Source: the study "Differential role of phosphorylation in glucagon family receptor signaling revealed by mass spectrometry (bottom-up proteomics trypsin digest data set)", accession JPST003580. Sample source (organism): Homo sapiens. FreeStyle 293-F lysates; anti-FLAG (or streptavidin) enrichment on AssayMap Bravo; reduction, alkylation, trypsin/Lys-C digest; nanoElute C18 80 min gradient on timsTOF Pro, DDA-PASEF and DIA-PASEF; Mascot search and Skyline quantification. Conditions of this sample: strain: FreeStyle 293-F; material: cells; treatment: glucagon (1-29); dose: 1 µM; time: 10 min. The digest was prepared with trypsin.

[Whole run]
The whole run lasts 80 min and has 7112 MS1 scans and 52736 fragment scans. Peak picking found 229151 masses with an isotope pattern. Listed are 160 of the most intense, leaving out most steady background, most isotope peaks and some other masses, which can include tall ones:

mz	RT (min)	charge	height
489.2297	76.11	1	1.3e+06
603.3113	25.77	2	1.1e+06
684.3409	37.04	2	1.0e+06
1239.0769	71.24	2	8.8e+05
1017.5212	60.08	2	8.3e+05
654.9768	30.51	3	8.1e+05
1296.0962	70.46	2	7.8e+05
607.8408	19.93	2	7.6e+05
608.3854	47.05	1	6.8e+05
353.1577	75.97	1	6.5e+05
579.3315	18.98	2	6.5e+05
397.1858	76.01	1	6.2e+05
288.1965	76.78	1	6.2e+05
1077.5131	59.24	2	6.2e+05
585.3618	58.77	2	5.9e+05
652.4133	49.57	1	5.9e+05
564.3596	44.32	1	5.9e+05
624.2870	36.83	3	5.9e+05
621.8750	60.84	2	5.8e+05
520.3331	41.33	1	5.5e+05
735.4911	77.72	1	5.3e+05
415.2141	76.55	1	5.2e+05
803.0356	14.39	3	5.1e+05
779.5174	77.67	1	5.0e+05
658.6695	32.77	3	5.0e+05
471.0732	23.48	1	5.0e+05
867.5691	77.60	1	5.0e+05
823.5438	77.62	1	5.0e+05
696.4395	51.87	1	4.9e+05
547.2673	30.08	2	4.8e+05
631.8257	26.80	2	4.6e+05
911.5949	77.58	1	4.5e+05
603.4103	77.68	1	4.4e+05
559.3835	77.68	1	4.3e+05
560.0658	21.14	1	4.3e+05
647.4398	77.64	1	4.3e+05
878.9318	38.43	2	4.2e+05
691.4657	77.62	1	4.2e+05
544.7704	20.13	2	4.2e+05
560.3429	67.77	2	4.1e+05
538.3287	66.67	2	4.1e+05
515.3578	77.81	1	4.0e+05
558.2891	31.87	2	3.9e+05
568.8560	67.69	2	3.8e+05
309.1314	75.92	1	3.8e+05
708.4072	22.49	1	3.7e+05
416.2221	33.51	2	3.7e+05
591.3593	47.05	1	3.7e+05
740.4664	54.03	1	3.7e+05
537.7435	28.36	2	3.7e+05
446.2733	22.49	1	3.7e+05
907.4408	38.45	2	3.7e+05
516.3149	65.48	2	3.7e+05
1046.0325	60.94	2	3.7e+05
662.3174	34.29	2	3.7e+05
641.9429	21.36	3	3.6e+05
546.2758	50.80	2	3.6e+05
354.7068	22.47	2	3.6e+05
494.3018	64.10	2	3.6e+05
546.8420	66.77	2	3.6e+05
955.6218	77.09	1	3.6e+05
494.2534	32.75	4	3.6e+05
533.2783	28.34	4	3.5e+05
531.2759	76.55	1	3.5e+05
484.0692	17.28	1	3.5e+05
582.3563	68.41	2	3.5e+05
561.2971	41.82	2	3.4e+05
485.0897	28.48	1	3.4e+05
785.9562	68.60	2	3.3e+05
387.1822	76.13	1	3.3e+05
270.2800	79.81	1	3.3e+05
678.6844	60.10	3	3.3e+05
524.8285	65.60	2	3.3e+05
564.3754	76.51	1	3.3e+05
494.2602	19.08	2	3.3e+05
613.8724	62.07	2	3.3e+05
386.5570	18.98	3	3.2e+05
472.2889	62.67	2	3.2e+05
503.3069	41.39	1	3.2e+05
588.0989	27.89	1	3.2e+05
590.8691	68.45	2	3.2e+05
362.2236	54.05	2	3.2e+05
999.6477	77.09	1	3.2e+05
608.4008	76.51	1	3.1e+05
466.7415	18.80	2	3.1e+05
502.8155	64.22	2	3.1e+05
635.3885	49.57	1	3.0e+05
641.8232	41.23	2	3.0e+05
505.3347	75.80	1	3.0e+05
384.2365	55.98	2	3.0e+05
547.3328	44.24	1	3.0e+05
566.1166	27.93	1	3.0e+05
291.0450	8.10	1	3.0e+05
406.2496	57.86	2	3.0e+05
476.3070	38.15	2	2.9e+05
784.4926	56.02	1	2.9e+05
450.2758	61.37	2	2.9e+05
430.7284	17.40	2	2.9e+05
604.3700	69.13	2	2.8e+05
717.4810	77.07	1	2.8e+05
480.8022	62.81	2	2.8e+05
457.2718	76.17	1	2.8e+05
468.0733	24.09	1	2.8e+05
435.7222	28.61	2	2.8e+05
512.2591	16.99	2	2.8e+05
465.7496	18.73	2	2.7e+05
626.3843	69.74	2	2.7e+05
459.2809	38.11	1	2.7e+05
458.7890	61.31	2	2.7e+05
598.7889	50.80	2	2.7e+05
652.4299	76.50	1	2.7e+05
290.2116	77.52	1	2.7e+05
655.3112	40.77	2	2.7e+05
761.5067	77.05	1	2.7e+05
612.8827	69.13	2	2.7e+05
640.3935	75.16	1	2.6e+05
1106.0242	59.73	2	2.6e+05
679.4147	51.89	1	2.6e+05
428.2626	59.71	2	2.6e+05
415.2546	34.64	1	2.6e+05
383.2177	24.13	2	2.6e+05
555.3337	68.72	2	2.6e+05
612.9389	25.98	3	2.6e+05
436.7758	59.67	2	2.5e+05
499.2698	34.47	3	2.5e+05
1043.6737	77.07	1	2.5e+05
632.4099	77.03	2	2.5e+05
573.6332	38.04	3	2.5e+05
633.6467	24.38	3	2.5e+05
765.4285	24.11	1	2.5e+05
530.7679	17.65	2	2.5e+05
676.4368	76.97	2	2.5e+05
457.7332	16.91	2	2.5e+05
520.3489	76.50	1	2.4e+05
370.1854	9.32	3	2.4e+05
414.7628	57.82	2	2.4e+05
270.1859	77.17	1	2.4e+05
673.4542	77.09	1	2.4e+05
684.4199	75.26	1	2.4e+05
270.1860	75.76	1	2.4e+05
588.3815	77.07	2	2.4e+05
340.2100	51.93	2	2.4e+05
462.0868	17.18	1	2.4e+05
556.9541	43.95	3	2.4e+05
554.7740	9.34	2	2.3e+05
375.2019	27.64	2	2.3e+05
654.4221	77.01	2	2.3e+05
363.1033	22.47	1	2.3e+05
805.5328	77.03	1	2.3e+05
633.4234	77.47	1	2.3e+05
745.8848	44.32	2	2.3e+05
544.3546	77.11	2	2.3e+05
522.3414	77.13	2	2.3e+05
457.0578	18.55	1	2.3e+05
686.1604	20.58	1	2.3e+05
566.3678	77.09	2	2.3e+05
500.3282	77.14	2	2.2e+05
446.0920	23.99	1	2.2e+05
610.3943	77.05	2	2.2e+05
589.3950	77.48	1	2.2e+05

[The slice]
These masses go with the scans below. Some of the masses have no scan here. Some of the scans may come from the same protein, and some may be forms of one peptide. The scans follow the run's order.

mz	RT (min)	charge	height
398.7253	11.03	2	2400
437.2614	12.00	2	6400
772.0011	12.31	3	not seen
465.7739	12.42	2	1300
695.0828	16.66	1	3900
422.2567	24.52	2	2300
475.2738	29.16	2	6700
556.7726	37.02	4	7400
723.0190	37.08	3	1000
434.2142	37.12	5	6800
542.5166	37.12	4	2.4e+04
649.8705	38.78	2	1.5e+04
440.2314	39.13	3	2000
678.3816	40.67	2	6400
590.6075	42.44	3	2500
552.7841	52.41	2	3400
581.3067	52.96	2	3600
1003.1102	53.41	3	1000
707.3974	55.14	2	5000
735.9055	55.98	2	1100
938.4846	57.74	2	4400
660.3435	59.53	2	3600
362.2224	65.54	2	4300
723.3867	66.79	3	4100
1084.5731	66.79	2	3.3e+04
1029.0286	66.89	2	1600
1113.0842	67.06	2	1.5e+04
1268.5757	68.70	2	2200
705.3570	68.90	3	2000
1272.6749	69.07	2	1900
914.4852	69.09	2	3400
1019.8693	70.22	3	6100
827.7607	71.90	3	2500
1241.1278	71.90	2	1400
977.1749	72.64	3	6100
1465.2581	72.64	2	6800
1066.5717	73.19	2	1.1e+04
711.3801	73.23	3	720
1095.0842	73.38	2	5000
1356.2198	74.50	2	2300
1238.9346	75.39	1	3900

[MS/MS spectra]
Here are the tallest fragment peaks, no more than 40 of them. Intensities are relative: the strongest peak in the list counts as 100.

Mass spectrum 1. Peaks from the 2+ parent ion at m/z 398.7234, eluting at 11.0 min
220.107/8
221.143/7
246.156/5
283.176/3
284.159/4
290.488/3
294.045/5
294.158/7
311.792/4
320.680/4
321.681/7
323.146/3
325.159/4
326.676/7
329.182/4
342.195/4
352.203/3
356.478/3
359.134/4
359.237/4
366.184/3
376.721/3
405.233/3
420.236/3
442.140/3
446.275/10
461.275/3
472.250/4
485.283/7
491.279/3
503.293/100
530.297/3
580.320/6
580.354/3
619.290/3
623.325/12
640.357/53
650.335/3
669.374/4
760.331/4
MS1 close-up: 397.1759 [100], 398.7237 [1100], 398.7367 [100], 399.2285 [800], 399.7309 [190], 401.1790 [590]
Suggested sequence: [Carbamidomethyl]-VHGSLAR
ID confidence: strong, 85%
Runners-up: n/a
Peak labels: y2 = 246.156; b2 = 294.158; y6²⁺ = 320.680; internal-GSLA = 329.182; y3 = 359.237; y4 = 446.275; y5-H2O = 485.283; y5 = 503.293; y6-NH3 = 623.325; y6 = 640.357

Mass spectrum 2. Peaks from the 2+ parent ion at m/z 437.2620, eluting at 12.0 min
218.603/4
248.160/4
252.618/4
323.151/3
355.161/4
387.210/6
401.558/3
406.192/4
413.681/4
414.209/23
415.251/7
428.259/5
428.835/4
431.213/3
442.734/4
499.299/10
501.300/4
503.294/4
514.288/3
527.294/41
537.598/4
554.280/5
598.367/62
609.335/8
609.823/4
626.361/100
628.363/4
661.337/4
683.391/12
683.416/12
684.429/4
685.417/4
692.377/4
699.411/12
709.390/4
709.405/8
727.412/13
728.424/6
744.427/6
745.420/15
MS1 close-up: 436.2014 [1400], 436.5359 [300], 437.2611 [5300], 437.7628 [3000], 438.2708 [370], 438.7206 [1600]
Suggested sequence: RQELVTK
ID confidence: strong, 90%
Runners-up: n/a
Peak labels: y2 = 248.160; b3 = 414.209; p-H2O²⁺ = 428.259; a4 = 499.299; b4 = 527.294; a5 = 598.367; b5-NH3 = 609.335; b5 = 626.361; a6 = 699.411; b6-H2O = 709.405; b6 = 727.412

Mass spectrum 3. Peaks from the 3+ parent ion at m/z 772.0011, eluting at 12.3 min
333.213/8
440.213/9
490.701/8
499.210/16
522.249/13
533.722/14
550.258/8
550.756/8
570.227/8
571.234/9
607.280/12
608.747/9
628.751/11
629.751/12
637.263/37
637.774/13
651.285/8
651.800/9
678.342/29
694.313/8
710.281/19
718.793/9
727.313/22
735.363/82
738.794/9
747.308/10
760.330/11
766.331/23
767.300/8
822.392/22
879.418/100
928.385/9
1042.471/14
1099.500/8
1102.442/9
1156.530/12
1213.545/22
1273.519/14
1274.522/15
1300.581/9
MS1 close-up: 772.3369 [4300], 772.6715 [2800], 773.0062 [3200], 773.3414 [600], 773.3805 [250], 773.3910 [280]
Suggested sequence: HSSGGGSRGGSSSGGGYGSGGGGSSSVK
ID confidence: strong, 90%
Runners-up: n/a
Peak labels: y3 = 333.213; y11²⁺ = 440.213; b12-NH3²⁺ = 499.210; y13²⁺ = 550.258; y13²⁺+i = 550.756; b7 = 570.227; b14-NH3²⁺ = 571.234; y15²⁺ = 607.280; y8 = 678.342; y17²⁺ = 694.313; y9 = 735.363; y19²⁺ = 766.331; y10 = 822.392; y11 = 879.418; y12 = 1042.471; y13 = 1099.500; y14 = 1156.530; y15 = 1213.545; y16 = 1300.581

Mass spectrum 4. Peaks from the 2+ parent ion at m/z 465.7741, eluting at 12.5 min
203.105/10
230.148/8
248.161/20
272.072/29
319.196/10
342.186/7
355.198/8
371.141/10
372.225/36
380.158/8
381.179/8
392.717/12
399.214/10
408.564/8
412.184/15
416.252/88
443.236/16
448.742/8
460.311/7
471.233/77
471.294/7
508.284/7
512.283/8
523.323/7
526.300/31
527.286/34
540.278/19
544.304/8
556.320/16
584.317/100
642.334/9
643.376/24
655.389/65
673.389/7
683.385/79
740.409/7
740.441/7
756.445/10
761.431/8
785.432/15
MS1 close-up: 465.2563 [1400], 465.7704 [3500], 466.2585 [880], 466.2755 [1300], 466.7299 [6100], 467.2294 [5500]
Relative to scan 2, the neutral mass is about 57.02 Da heavier. Recurring here: scan 2's y2. Moved by the same mass: that scan's b3 to 471.233, b4 to 584.317, b5 to 683.385.
Suggested sequence: [Carbamidomethyl]-RQELVTK
ID confidence: weak, 55%
Runners-up: n/a
Peak labels: y2-H2O = 230.148; y2 = 248.161; b2 = 342.186; b6²⁺ = 392.717; a3 = 443.236; y4 = 460.311; b3 = 471.233; a4 = 556.320; b4 = 584.317; a5 = 655.389; b5 = 683.385

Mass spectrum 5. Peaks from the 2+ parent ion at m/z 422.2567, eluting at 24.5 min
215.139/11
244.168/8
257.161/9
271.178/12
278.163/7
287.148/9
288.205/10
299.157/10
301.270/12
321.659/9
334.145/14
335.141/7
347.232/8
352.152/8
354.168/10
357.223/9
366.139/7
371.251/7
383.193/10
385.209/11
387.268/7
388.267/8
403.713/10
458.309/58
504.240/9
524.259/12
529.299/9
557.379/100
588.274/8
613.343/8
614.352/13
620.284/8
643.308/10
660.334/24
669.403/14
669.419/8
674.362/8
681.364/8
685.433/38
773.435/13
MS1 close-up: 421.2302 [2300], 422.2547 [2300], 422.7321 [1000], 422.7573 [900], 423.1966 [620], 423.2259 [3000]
Suggested sequence: [Carbamidomethyl]-TQVAIVR
ID confidence: strong, 90%
Runners-up: n/a
Peak labels: y2-NH3 = 257.161; y3 = 387.268; y4 = 458.309; y5 = 557.379; b6 = 669.403; y6 = 685.433

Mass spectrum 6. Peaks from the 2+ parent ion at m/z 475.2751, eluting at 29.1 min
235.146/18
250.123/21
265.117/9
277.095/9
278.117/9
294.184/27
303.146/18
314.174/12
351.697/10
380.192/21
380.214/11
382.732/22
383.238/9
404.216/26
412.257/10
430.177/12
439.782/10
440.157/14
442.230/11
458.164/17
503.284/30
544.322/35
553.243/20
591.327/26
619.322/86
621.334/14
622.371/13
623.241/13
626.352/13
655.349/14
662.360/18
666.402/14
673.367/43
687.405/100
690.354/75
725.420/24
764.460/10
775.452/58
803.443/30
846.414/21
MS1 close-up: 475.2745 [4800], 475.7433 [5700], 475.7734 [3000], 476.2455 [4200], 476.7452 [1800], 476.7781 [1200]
Suggested sequence: YVALVQEK
ID confidence: very weak, 15%
Runners-up: YRLE[Carbamidomethyl]ALK - very weak, 15%
Peak labels under the best match: a2 = 235.146; y3 = 404.216; internal-ALVQ = 412.257; y4 = 503.284; y6 = 687.405; b7 = 803.443

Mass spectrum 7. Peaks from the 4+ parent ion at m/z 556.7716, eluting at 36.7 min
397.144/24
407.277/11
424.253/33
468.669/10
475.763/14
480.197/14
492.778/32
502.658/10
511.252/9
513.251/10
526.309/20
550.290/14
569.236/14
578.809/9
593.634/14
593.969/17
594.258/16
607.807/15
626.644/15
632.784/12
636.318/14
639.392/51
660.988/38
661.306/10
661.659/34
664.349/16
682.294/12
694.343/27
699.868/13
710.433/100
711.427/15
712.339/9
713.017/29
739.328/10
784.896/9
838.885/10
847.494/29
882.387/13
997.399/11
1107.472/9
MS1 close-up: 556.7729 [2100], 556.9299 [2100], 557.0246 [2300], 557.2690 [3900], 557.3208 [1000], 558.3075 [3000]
Suggested sequence: [Carbamidomethyl]-SGVSDHWALDDHHALHLTR
ID confidence: very weak, 35%
Runners-up: SGVSDH[Carbamidomethyl]WALDDHHALHLTR - very weak, 25%; SGVSD[Carbamidomethyl]HWALDDHHALHLTR - very weak, 5%
The peaks do not settle the modification site.
Peak labels under the best match: y7²⁺ = 424.253; y8²⁺ = 492.778; y4 = 526.309; y9²⁺ = 550.290; y10²⁺ = 607.807; y5 = 639.392; y11²⁺ = 664.349; y12²⁺ = 699.868; y6 = 710.433; y7 = 847.494

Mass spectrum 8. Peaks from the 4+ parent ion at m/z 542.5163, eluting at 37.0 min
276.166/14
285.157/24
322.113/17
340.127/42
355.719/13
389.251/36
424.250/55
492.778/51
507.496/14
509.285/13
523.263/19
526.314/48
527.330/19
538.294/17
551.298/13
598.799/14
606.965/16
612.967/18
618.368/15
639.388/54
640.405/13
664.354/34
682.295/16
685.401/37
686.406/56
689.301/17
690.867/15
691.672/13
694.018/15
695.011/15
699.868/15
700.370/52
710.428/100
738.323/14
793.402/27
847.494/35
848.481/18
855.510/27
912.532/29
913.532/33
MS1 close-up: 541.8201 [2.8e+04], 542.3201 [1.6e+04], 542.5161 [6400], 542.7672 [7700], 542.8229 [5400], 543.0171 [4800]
Suggested sequence: SGVSDHWALDDHHALHLTR
ID confidence: very strong, 99%
Runners-up: n/a
Peak labels: y2 = 276.166; internal-SDH-H2O = 322.113; internal-SDH = 340.127; y6²⁺ = 355.719; y3 = 389.251; y7²⁺ = 424.250; y8²⁺ = 492.778; y4-NH3 = 509.285; y4 = 526.314; y10-H2O²⁺ = 598.799; y15³⁺ = 612.967; y5 = 639.388; y11²⁺ = 664.354; y12-H2O²⁺ = 690.867; y18³⁺ = 694.018; y12²⁺ = 699.868; y6 = 710.428; y7 = 847.494

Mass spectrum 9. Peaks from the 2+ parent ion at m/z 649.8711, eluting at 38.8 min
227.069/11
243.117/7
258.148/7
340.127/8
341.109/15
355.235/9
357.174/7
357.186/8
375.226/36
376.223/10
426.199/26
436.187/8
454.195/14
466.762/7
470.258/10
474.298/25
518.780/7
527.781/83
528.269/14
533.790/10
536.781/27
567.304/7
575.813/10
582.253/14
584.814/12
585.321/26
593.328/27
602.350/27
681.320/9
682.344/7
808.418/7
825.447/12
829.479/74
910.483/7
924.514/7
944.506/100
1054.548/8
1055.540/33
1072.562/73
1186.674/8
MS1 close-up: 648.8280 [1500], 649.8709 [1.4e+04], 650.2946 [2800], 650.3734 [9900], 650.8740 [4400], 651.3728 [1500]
Suggested sequence: ILQDGGLQVVEK
ID confidence: very strong, 99%
Runners-up: n/a
Peak labels: y2-H2O = 258.148; b3 = 355.235; y3 = 375.226; b4 = 470.258; y4 = 474.298; y10-H2O²⁺ = 527.781; y10-NH3²⁺ = 528.269; y10²⁺ = 536.781; y11-NH3²⁺ = 584.814; y5-NH3 = 585.321; y11²⁺ = 593.328; y5 = 602.350; b8-NH3 = 808.418; b8 = 825.447; y8 = 829.479; b9 = 924.514; y9 = 944.506; y10-H2O = 1054.548; y10-NH3 = 1055.540; y10 = 1072.562

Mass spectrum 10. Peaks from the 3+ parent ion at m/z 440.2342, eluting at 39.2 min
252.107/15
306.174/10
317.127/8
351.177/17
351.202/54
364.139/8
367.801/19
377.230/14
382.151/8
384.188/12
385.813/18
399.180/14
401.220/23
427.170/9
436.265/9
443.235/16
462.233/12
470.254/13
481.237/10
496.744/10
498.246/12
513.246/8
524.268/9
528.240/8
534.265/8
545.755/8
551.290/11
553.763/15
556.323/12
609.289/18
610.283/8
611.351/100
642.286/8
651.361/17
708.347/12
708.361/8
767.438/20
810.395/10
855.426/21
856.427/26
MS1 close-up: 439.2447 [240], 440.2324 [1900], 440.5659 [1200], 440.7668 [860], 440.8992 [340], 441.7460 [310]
Suggested sequence: LVNHFVEE[Carbamidomethyl]FK
ID confidence: very weak, 15%
Runners-up: LVNHFVEEFK[Carbamidomethyl] - very weak, 15%
The peaks do not settle the modification site.
Peak labels under the best match: b5²⁺ = 306.174; y3-H2O = 462.233; y7²⁺ = 496.744; y8²⁺ = 553.763; y4 = 609.289; y5 = 708.361; y6 = 855.426

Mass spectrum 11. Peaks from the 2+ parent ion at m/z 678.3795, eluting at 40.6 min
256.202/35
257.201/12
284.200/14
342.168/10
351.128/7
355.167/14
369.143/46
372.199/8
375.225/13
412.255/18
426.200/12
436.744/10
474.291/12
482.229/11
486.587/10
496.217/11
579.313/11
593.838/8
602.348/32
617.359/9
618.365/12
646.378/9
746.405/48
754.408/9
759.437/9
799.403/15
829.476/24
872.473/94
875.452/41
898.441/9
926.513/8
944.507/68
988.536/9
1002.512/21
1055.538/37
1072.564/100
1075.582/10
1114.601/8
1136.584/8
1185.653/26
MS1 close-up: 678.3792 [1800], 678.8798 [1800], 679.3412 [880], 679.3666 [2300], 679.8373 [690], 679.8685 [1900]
Against scan 9, this peptide measures about 57.02 Da heavier. Shared peaks include that scan's y3, y4, y5, y8, y9 and y10. Shifted by that mass: that scan's b3 to 412.255.
Suggested sequence: [Carbamidomethyl]-ILQDGGLQVVEK
ID confidence: strong, 85%
Runners-up: n/a
Peak labels: a2 = 256.202; b2 = 284.200; y3 = 375.225; b3 = 412.255; y4 = 474.291; y5 = 602.348; b7 = 754.408; y8 = 829.476; y9 = 944.507; y10-NH3 = 1055.538; y10 = 1072.564; y11 = 1185.653

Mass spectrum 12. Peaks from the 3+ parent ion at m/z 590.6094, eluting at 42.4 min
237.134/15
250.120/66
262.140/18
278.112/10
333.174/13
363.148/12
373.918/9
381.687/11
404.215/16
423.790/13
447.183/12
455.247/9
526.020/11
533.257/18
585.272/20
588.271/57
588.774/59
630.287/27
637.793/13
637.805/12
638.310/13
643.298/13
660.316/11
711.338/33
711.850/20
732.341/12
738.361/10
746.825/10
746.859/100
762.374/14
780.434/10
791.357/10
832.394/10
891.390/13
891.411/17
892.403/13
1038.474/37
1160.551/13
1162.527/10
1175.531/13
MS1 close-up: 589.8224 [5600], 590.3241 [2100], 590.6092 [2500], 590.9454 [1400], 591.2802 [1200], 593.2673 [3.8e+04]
Suggested sequence: [Carbamidomethyl]-GYAFVHFETQEAADK
ID confidence: weak, 60%
Runners-up: n/a
Peak labels: internal-VH = 237.134; a2 = 250.120; y2 = 262.140; b2 = 278.112; y3 = 333.174; y7²⁺ = 381.687; y4 = 404.215; y5 = 533.257; y10²⁺ = 588.271; y10²⁺+i = 588.774; y11²⁺ = 637.805; y11²⁺+i = 638.310; y6-H2O = 643.298; y12²⁺ = 711.338; b6 = 732.341; y13²⁺ = 746.859; y7 = 762.374; y8 = 891.411; y9 = 1038.474; y10 = 1175.531

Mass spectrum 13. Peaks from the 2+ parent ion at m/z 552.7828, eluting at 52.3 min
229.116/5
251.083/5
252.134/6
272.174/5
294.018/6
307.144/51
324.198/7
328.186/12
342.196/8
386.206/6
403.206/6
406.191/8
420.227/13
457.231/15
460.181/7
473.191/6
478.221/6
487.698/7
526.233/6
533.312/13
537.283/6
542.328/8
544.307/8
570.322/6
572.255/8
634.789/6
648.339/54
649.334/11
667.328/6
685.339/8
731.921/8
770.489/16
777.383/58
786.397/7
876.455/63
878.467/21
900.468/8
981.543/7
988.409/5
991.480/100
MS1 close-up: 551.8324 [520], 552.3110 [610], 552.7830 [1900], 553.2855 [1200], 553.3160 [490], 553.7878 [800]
Suggested sequence: IDVEDILC[Carbamidomethyl]K
ID confidence: very strong, 99%
Runners-up: n/a
Peak labels: b2 = 229.116; y2 = 307.144; b3 = 328.186; y3-NH3 = 403.206; y3 = 420.227; b4 = 457.231; y4 = 533.312; b5 = 572.255; y5 = 648.339; b6-H2O = 667.328; b6 = 685.339; y6 = 777.383; y7 = 876.455; y8 = 991.480

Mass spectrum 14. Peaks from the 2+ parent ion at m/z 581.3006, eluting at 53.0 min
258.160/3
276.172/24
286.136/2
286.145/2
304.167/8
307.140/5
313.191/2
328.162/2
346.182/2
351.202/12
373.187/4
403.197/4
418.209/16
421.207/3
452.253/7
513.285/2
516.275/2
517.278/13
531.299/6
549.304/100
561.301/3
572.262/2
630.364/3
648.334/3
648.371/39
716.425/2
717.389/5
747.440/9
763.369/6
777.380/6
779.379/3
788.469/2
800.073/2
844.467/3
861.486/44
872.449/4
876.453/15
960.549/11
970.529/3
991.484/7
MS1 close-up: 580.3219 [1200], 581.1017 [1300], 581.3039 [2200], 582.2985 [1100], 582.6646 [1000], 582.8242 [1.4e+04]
Suggested sequence: [Carbamidomethyl]-IDVEDILC[Carbamidomethyl]K
ID confidence: weak, 40%
Runners-up: n/a
Peak labels: b2 = 286.136; y2 = 307.140; y3-NH3 = 403.197; y4-NH3 = 516.275; y5 = 648.334; y6 = 777.380; y7 = 876.453; y8 = 991.484

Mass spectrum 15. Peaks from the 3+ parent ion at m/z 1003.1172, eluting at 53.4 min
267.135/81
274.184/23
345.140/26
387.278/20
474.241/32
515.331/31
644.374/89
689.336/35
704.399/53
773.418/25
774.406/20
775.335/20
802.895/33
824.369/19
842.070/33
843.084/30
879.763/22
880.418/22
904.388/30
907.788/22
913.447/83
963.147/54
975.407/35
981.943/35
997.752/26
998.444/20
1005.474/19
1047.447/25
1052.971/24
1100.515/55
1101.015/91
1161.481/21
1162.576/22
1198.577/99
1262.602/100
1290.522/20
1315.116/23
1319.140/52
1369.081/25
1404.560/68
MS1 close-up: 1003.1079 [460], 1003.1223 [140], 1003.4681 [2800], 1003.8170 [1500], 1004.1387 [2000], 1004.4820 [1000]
Suggested sequence: SLLC[Carbamidomethyl]GEDEAADENPESQEM[Oxidation]LEEQLVR
ID confidence: very strong, 99%
Runners-up: n/a
Peak labels: y2 = 274.184; internal-ESQ = 345.140; y3 = 387.278; b4 = 474.241; y4 = 515.331; y5 = 644.374; y11²⁺ = 689.336; y6 = 773.418; b7 = 775.335; b8 = 904.388; b9 = 975.407; b11 = 1161.481; y9 = 1162.576; b12 = 1290.522; b13 = 1404.560

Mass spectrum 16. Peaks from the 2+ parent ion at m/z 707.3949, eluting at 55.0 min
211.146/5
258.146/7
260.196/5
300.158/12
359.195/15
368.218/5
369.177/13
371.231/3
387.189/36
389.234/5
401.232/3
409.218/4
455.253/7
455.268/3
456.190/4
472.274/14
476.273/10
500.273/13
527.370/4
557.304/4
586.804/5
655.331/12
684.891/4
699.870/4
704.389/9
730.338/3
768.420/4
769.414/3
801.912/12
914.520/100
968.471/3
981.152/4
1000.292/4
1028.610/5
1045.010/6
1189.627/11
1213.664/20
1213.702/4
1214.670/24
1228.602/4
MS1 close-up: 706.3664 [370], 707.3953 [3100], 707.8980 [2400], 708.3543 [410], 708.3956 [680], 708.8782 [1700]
Suggested sequence: SLGEIPIVESEIK
ID confidence: very strong, 99%
Runners-up: n/a
Peak labels: internal-IP = 211.146; b3 = 258.146; y2 = 260.196; internal-LGE = 300.158; a4 = 359.195; b4-H2O = 369.177; y3-H2O = 371.231; b4 = 387.189; y3 = 389.234; a5 = 472.274; y4 = 476.273; b5 = 500.273; internal-PIVESE = 655.331; y6 = 704.389; y8 = 914.520; y11 = 1213.664; y11+i = 1214.670

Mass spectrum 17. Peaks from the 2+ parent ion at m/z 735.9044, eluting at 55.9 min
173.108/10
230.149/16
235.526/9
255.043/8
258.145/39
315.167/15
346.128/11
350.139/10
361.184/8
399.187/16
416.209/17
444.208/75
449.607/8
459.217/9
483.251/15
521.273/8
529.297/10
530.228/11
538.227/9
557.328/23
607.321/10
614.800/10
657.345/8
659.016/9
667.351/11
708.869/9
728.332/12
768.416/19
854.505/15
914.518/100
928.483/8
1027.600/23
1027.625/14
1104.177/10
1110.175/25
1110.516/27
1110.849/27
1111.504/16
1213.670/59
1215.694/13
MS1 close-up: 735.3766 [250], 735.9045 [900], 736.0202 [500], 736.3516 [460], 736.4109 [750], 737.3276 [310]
Suggested sequence: [Carbamidomethyl]-SLGEIPIVESEIK
ID confidence: very weak, 30%
Runners-up: n/a
Peak labels: a2 = 230.149; b2 = 258.145; b3 = 315.167; b4 = 444.208; y8 = 914.518; y9 = 1027.600; y11 = 1213.670

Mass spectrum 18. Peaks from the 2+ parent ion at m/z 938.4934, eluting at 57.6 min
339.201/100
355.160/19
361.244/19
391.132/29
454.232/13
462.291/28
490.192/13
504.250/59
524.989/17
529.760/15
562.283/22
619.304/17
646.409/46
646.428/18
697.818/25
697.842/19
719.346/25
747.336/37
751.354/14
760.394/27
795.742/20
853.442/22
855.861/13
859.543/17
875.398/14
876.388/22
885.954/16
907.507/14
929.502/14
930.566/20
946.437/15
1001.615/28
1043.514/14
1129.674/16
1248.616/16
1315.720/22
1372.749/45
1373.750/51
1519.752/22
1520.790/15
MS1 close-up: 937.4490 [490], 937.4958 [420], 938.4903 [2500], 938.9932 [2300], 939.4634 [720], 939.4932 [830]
Suggested sequence: [Carbamidomethyl]-ISVM[Oxidation]GGEQAANVLATITK
ID confidence: strong, 90%
Runners-up: n/a
Peak labels: b3-H2O = 339.201; y3 = 361.244; internal-M[Oxidation]GGE = 391.132; y4 = 462.291; b4 = 504.250; y6 = 646.409; a7 = 719.346; b7 = 747.336; y15²⁺ = 760.394; y17²⁺ = 853.442; b8 = 875.398; p-H2O²⁺ = 929.502; y9 = 930.566; b9 = 946.437; y10 = 1001.615; y11 = 1129.674; y13 = 1315.720; y14 = 1372.749; y14+i = 1373.750; y15 = 1519.752

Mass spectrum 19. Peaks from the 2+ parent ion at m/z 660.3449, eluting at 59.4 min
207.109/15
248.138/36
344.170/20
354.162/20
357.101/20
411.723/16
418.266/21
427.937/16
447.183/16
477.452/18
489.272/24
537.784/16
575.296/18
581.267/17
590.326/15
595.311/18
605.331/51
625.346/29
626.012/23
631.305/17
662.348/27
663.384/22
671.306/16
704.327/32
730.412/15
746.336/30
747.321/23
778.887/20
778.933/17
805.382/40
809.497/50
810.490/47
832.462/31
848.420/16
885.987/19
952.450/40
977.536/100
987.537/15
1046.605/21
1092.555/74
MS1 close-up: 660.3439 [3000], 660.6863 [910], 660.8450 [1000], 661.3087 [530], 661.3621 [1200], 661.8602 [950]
Suggested sequence: [Carbamidomethyl]-GIDPFSLDALSK
ID confidence: weak, 40%
Runners-up: n/a
Peak labels: y4 = 418.266; y9²⁺ = 489.272; y10-H2O²⁺ = 537.784; internal-PFSLDA = 631.305; y9 = 977.536; y10 = 1092.555

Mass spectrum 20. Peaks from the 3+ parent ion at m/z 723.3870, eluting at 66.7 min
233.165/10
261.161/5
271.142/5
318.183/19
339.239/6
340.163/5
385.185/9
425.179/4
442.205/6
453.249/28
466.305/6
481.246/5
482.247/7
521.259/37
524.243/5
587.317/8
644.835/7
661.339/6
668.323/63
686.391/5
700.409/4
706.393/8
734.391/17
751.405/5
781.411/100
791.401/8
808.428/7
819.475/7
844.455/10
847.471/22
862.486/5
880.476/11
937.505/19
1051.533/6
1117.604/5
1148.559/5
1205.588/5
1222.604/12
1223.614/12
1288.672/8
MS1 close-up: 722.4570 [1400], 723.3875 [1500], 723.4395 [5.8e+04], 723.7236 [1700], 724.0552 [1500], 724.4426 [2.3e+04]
Suggested sequence: IFGYPVGIVGNNGVLFSESAK
ID confidence: very strong, 99%
Runners-up: n/a
Peak labels: a2 = 233.165; b2 = 261.161; internal-VGN = 271.142; b3 = 318.183; internal-VGNN = 385.185; a4 = 453.249; internal-PVGIV = 466.305; b4 = 481.246; y5 = 521.259; y13²⁺ = 661.339; y6 = 668.323; a7 = 706.393; b7 = 734.391; y7 = 781.411; a8 = 819.475; y17²⁺ = 844.455; b8 = 847.471; y8 = 880.476; y9 = 937.505; y10 = 1051.533; b11 = 1117.604; y11-NH3 = 1148.559; y12-NH3 = 1205.588; y12 = 1222.604; y12+i = 1223.614; b13 = 1288.672

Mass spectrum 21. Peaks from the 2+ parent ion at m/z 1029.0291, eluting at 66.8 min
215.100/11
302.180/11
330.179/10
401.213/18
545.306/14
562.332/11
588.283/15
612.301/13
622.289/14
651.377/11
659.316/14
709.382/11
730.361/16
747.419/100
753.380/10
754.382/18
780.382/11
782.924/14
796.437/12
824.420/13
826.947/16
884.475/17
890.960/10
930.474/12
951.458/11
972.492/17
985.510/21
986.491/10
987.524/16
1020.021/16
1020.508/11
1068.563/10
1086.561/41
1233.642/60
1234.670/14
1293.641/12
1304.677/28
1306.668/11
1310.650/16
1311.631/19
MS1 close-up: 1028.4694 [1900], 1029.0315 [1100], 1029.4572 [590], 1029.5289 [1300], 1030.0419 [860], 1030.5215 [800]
Suggested sequence: YLESFLAFTTHPSQFLR
ID confidence: very strong, 99%
Runners-up: n/a
Peak labels: b5-H2O = 622.289; y12²⁺ = 709.382; y6 = 747.419; b6 = 753.380; y13²⁺ = 782.924; b7 = 824.420; y7 = 884.475; y15²⁺ = 890.960; y8 = 985.510; p-H2O²⁺ = 1020.021; p-NH3²⁺ = 1020.508; y9-H2O = 1068.563; y9 = 1086.561; y10 = 1233.642; y11 = 1304.677; b11 = 1310.650

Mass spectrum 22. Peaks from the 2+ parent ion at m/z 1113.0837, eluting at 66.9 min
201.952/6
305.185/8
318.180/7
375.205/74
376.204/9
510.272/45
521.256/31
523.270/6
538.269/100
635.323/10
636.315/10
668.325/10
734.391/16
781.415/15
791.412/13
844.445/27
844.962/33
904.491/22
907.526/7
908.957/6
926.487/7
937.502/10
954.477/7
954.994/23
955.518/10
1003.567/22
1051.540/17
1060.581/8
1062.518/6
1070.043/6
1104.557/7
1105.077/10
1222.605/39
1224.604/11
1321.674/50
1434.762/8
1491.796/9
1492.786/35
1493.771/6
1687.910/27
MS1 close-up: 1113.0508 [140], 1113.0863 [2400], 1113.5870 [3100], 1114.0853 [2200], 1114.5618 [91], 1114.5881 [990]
Against scan 20, the neutral mass is about 57.01 Da heavier. Shared peaks include that scan's y5, y6, y7, y9, y10, y12 and y17²⁺. Moved by the same mass: scan 20's b2 to 318.180, b3 to 375.205, b4 to 538.269, b7 to 791.412, b8 to 904.491.
Suggested sequence: [Carbamidomethyl]-IFGYPVGIVGNNGVLFSESAK
ID confidence: moderate, 75%
Runners-up: n/a
Peak labels: y3 = 305.185; b2 = 318.180; b3 = 375.205; a4 = 510.272; y5 = 521.256; b4 = 538.269; b5 = 635.323; y6 = 668.325; b6 = 734.391; y7 = 781.415; b7 = 791.412; y17²⁺ = 844.445; b8 = 904.491; y9 = 937.502; b9 = 1003.567; y10 = 1051.540; b10 = 1060.581; p-NH3²⁺ = 1104.557; y12 = 1222.605; y13 = 1321.674; y14 = 1434.762; y15 = 1491.796; y17 = 1687.910

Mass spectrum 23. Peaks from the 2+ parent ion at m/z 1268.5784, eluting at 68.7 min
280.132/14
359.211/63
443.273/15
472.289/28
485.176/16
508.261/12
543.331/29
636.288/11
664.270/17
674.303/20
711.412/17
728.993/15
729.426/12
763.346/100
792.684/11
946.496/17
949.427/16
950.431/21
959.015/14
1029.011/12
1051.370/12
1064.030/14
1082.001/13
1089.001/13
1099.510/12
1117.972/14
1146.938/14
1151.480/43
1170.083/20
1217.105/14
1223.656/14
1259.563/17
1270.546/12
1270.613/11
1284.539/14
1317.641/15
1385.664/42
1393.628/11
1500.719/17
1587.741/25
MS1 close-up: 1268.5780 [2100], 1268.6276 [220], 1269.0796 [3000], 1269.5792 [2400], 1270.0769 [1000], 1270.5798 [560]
Suggested sequence: GAFC[Carbamidomethyl]DLVWSDPEDVDTWAISPR
ID confidence: strong, 90%
Runners-up: n/a
Peak labels: y4 = 472.289; y5 = 543.331; y11-NH3²⁺ = 636.288; b6 = 664.270; b7 = 763.346; b8 = 949.427; b10 = 1151.480; p-H2O²⁺ = 1259.563; y11-H2O = 1270.613; y12 = 1385.664; y13 = 1500.719; y14 = 1587.741

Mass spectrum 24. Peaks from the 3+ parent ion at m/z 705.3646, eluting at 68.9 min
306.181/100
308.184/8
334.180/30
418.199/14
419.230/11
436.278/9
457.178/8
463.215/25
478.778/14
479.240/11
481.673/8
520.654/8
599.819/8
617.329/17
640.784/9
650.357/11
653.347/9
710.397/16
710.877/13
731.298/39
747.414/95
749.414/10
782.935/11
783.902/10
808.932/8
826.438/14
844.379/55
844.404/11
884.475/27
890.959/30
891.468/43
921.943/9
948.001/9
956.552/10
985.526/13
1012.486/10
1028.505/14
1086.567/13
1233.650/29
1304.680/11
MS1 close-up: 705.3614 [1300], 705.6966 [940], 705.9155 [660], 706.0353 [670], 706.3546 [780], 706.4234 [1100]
Against scan 21, this peptide measures about 57.03 Da heavier. Recurring here: scan 21's y6, y7, y8, y9, y10, y11 and y15²⁺.
Suggested sequence: [Carbamidomethyl]-YLESFLAFTTHPSQFLR
ID confidence: moderate, 70%
Runners-up: n/a
Peak labels: a2 = 306.181; b2 = 334.180; internal-SFLA = 419.230; b3 = 463.215; y10²⁺ = 617.329; y5 = 650.357; y6 = 747.414; y14²⁺ = 826.438; y7 = 884.475; y15²⁺ = 890.959; y15²⁺+i = 891.468; y8 = 985.526; b8 = 1028.505; y9 = 1086.567; y10 = 1233.650; y11 = 1304.680

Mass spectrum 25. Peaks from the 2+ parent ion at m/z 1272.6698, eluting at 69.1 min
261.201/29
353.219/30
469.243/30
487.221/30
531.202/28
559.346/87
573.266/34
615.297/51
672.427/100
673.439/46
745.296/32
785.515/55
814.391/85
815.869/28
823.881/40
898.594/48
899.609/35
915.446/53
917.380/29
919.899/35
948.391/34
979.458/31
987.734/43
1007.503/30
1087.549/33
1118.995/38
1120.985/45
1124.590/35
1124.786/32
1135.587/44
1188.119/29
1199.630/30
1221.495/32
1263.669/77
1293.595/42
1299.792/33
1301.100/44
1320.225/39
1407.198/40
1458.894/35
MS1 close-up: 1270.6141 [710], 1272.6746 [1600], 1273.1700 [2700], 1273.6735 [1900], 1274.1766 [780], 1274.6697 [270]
Suggested sequence: VATAQDDITGDGTTSNVLIIGELLK
ID confidence: strong, 90%
Runners-up: n/a
Peak labels: y5 = 559.346; y6 = 672.427; y7 = 785.515; b8 = 814.391; y8 = 898.594; b9 = 915.446; p-H2O²⁺ = 1263.669; y12 = 1299.792

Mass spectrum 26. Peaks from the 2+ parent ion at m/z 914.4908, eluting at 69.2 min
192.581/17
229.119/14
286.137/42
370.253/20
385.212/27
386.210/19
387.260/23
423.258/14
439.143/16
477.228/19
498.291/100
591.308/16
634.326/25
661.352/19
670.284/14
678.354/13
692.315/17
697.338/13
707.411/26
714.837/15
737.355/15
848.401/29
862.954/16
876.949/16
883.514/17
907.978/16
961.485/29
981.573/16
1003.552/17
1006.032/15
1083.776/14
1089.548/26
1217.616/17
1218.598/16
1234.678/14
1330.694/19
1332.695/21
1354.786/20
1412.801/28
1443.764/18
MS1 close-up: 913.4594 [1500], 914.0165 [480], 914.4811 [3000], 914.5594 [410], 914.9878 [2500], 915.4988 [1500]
Suggested sequence: [Carbamidomethyl]-IDVLLQQIEELGSEGK
ID confidence: moderate, 70%
Runners-up: n/a
Peak labels: b2 = 286.137; b3 = 385.212; y5 = 477.228; b4 = 498.291; y8 = 848.401; y9 = 961.485; y10 = 1089.548; y11 = 1217.616; y12 = 1330.694; y13 = 1443.764

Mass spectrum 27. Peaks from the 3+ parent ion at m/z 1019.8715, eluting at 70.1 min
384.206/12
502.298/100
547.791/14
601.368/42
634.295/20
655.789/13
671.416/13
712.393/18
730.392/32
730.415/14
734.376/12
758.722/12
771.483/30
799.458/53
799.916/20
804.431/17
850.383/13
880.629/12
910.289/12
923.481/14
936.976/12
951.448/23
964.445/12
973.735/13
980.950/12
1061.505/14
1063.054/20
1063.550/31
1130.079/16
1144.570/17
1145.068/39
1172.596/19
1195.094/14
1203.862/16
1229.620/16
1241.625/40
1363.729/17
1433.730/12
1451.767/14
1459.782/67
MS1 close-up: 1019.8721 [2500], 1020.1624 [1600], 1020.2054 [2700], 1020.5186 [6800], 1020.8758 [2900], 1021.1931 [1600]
Suggested sequence: KLDVTIEPSEEPLFPADELYGIVGANLK
ID confidence: strong, 90%
Runners-up: n/a
Peak labels: y5 = 502.298; b10-H2O²⁺ = 547.791; y6 = 601.368; y14²⁺ = 730.392; y8 = 771.483; b7 = 799.458; b14²⁺ = 799.916; y21²⁺ = 1130.079; b21²⁺ = 1172.596; b11 = 1241.625; b13 = 1451.767; y14 = 1459.782

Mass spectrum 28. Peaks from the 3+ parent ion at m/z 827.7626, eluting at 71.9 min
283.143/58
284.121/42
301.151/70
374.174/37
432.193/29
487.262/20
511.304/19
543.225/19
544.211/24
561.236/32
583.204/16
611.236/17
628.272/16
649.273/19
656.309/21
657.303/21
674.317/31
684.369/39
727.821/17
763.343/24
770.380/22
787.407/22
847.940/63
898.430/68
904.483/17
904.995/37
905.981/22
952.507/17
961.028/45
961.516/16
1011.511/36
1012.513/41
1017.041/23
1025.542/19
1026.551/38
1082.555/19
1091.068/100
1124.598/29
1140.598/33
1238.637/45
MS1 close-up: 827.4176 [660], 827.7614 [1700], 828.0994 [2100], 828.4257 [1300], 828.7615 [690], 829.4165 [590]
Suggested sequence: NSVMELIANGTLNILEEENHIK
ID confidence: very strong, 99%
Runners-up: n/a
Peak labels: b3-H2O = 283.143; b3-NH3 = 284.121; b3 = 301.151; internal-MEL = 374.174; b4 = 432.193; internal-MELI = 487.262; y4 = 511.304; b5-H2O = 543.225; b5-NH3 = 544.211; b5 = 561.236; b6-H2O = 656.309; b6 = 674.317; b7-NH3 = 770.380; b7 = 787.407; y15²⁺ = 847.940; y7 = 898.430; y16²⁺ = 904.483; y17-NH3²⁺ = 952.507; y17²⁺ = 961.028; y8 = 1011.511; y8+i = 1012.513; y18-NH3²⁺ = 1017.041; y18²⁺ = 1025.542; y19-NH3²⁺ = 1082.555; y19²⁺ = 1091.068; y9 = 1124.598; y20²⁺ = 1140.598; y10 = 1238.637

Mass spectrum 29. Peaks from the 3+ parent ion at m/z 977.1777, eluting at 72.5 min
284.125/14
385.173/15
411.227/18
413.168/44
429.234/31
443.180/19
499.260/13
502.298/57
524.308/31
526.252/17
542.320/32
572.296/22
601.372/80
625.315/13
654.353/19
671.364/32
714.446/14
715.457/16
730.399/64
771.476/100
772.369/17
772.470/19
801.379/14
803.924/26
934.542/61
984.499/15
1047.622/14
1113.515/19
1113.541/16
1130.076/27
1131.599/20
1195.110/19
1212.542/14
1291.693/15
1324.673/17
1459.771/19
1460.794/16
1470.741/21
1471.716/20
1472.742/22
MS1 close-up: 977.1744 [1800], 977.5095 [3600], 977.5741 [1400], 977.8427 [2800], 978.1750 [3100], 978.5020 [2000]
Relative to scan 27, this peptide measures about 128.08 Da lighter. The peaks in common include that scan's y5, y6, y8, y14, y14²⁺ and y21²⁺. Moved by the same mass: that scan's b7 to 671.364 (b6 here), b11 to 1113.541 (b10 here).
Suggested sequence: LDVTIEPSEEPLFPADELYGIVGANLK
ID confidence: very strong, 99%
Runners-up: n/a
Peak labels: internal-PAD = 284.125; b4-H2O = 411.227; internal-PADE = 413.168; b4 = 429.234; internal-EPSE = 443.180; y5 = 502.298; y10²⁺ = 524.308; internal-PADEL = 526.252; b5 = 542.320; y6 = 601.372; b6 = 671.364; y7 = 714.446; y14²⁺ = 730.399; y8 = 771.476; y15²⁺ = 803.924; y9 = 934.542; b9 = 984.499; y10 = 1047.622; b10 = 1113.541; y21²⁺ = 1130.076; y12 = 1291.693; y14 = 1459.771; b13 = 1470.741

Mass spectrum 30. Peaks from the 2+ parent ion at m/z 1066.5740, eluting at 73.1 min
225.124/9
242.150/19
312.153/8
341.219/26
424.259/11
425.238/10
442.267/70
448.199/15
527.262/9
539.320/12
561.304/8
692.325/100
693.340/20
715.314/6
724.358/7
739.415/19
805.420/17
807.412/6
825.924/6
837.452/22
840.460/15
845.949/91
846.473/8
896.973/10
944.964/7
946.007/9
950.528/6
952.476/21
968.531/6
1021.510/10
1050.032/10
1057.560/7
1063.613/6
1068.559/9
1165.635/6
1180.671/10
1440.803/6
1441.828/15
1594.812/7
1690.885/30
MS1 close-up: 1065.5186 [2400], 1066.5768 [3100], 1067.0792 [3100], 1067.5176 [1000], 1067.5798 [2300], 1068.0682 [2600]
Suggested sequence: IQVTPPGFQLVFLPFADDK
ID confidence: very strong, 99%
Runners-up: n/a
Peak labels: b2-NH3 = 225.124; b2 = 242.150; b3 = 341.219; b4-H2O = 424.259; b4-NH3 = 425.238; b4 = 442.267; y4 = 448.199; internal-PPGFQ = 527.262; b5 = 539.320; y6 = 692.325; y7 = 805.420; b8 = 840.460; y15²⁺ = 845.949; y17²⁺ = 946.007; y8 = 952.476; b9 = 968.531; p-H2O²⁺ = 1057.560; b11 = 1180.671; y15 = 1690.885

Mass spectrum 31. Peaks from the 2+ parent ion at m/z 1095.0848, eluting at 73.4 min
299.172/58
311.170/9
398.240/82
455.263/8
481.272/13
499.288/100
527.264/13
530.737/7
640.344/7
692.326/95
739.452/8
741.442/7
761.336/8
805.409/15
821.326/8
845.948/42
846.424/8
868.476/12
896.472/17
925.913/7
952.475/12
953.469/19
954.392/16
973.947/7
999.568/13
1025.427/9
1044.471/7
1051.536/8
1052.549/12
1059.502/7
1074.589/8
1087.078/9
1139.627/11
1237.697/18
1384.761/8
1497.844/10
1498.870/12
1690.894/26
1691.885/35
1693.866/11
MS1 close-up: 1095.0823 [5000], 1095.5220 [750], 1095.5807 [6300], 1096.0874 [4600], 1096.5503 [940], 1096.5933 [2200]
Suggested sequence: [Carbamidomethyl]-IQVTPPGFQLVFLPFADDK
ID confidence: weak, 40%
Runners-up: n/a
Peak labels: b2 = 299.172; b3 = 398.240; b4-H2O = 481.272; b4 = 499.288; internal-PPGFQ = 527.264; internal-PPGFQL = 640.344; y6 = 692.326; y7 = 805.409; y15²⁺ = 845.948; y16²⁺ = 896.472; y8 = 952.475; y9 = 1051.536; b11 = 1237.697; b12 = 1384.761; b13 = 1497.844; y15 = 1690.894; y15+i = 1691.885

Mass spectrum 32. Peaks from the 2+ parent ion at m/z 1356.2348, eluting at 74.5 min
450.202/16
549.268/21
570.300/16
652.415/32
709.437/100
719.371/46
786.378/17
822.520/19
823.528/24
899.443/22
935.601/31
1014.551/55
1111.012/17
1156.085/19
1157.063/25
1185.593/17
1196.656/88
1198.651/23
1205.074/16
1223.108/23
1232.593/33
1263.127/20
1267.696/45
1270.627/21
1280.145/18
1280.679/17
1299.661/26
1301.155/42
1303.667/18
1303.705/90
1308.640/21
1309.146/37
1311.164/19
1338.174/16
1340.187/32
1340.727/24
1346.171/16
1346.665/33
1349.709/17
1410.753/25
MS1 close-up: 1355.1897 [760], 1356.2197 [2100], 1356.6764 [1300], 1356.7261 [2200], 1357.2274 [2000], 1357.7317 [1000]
Suggested sequence: [Carbamidomethyl]-FSSAVGLVTIVEC[Carbamidomethyl]C[Carbamidomethyl]PVLLGPPLLGR
ID confidence: weak, 40%
Runners-up: n/a
Peak labels: b4 = 450.202; b5 = 549.268; y6 = 652.415; y7 = 709.437; b7 = 719.371; y8 = 822.520; y9 = 935.601; b10-H2O = 1014.551

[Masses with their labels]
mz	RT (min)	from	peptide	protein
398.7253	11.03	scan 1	[Carbamidomethyl]-VHGSLAR	FAU
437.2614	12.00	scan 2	RQELVTK	RPN1
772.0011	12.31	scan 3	HSSGGGSRGGSSSGGGYGSGGGGSSSVK	KRT2 (or a close relative), a contaminant
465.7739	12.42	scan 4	[Carbamidomethyl]-RQELVTK (uncertain)	RPN1, if the peptide is right
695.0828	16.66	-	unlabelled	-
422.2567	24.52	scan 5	[Carbamidomethyl]-TQVAIVR	XPO5
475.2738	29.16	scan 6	YVALVQEK (only a guess)	-
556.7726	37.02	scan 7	[Carbamidomethyl]-SGVSDHWALDDHHALHLTR (only a guess)	MCCC2, if the peptide is right
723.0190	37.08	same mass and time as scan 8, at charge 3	SGVSDHWALDDHHALHLTR	MCCC2
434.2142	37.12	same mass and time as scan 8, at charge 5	SGVSDHWALDDHHALHLTR	MCCC2
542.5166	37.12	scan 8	SGVSDHWALDDHHALHLTR	MCCC2
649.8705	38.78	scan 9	ILQDGGLQVVEK	PHGDH
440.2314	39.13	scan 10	LVNHFVEE[Carbamidomethyl]FK (only a guess)	HSPA1A, if the peptide is right
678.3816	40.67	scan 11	[Carbamidomethyl]-ILQDGGLQVVEK	PHGDH
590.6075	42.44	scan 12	[Carbamidomethyl]-GYAFVHFETQEAADK (uncertain)	PABPC4, if the peptide is right
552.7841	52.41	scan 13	IDVEDILC[Carbamidomethyl]K	TBC1D15
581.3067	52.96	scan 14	[Carbamidomethyl]-IDVEDILC[Carbamidomethyl]K (only a guess)	TBC1D15, if the peptide is right
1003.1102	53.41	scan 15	SLLC[Carbamidomethyl]GEDEAADENPESQEM[Oxidation]LEEQLVR	XPO5
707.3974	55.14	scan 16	SLGEIPIVESEIK	COPB1
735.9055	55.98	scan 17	[Carbamidomethyl]-SLGEIPIVESEIK (only a guess)	COPB1, if the peptide is right
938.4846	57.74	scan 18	[Carbamidomethyl]-ISVM[Oxidation]GGEQAANVLATITK	MCCC2
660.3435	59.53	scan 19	[Carbamidomethyl]-GIDPFSLDALSK (only a guess)	CCT6A, if the peptide is right
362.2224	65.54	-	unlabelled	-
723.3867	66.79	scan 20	IFGYPVGIVGNNGVLFSESAK	MCCC2
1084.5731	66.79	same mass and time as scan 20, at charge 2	IFGYPVGIVGNNGVLFSESAK	MCCC2
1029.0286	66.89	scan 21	YLESFLAFTTHPSQFLR	XPO5
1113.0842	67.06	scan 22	[Carbamidomethyl]-IFGYPVGIVGNNGVLFSESAK (uncertain)	MCCC2, if the peptide is right
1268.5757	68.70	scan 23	GAFC[Carbamidomethyl]DLVWSDPEDVDTWAISPR	PPP6C
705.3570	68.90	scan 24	[Carbamidomethyl]-YLESFLAFTTHPSQFLR (uncertain)	XPO5, if the peptide is right
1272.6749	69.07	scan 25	VATAQDDITGDGTTSNVLIIGELLK	CCT6A
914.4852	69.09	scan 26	[Carbamidomethyl]-IDVLLQQIEELGSEGK (uncertain)	LUC7L3, if the peptide is right
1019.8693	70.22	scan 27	KLDVTIEPSEEPLFPADELYGIVGANLK	MCCC2
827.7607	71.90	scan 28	NSVMELIANGTLNILEEENHIK	XPO5
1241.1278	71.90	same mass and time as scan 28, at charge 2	NSVMELIANGTLNILEEENHIK	XPO5
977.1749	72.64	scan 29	LDVTIEPSEEPLFPADELYGIVGANLK	MCCC2
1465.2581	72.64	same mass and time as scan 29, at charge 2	LDVTIEPSEEPLFPADELYGIVGANLK	MCCC2
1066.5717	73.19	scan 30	IQVTPPGFQLVFLPFADDK	XRCC6
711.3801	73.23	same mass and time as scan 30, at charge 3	IQVTPPGFQLVFLPFADDK	XRCC6
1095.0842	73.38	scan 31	[Carbamidomethyl]-IQVTPPGFQLVFLPFADDK (only a guess)	XRCC6, if the peptide is right
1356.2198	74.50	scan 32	[Carbamidomethyl]-FSSAVGLVTIVEC[Carbamidomethyl]C[Carbamidomethyl]PVLLGPPLLGR (only a guess)	SLC16A1, if the peptide is right
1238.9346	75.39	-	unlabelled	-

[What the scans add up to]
- Scans 5, 15, 21 and 28: 4 peptides of Exportin-5 (XPO5, Q9HAV4). These scans cover residues 58-64, 92-113, 352-368 and 938-963 of its 1204 residues. Scan 24 may belong here too.
- Scans 8, 18, 20, 27 and 29: 5 peptides of Methylcrotonoyl-CoA carboxylase beta chain, mitochondrial (MCCC2, Q9HCC0). These scans cover residues 270-288, 299-326, 362-382 and 470-487 of its 563 residues. Scans 7 and 22 may belong here too.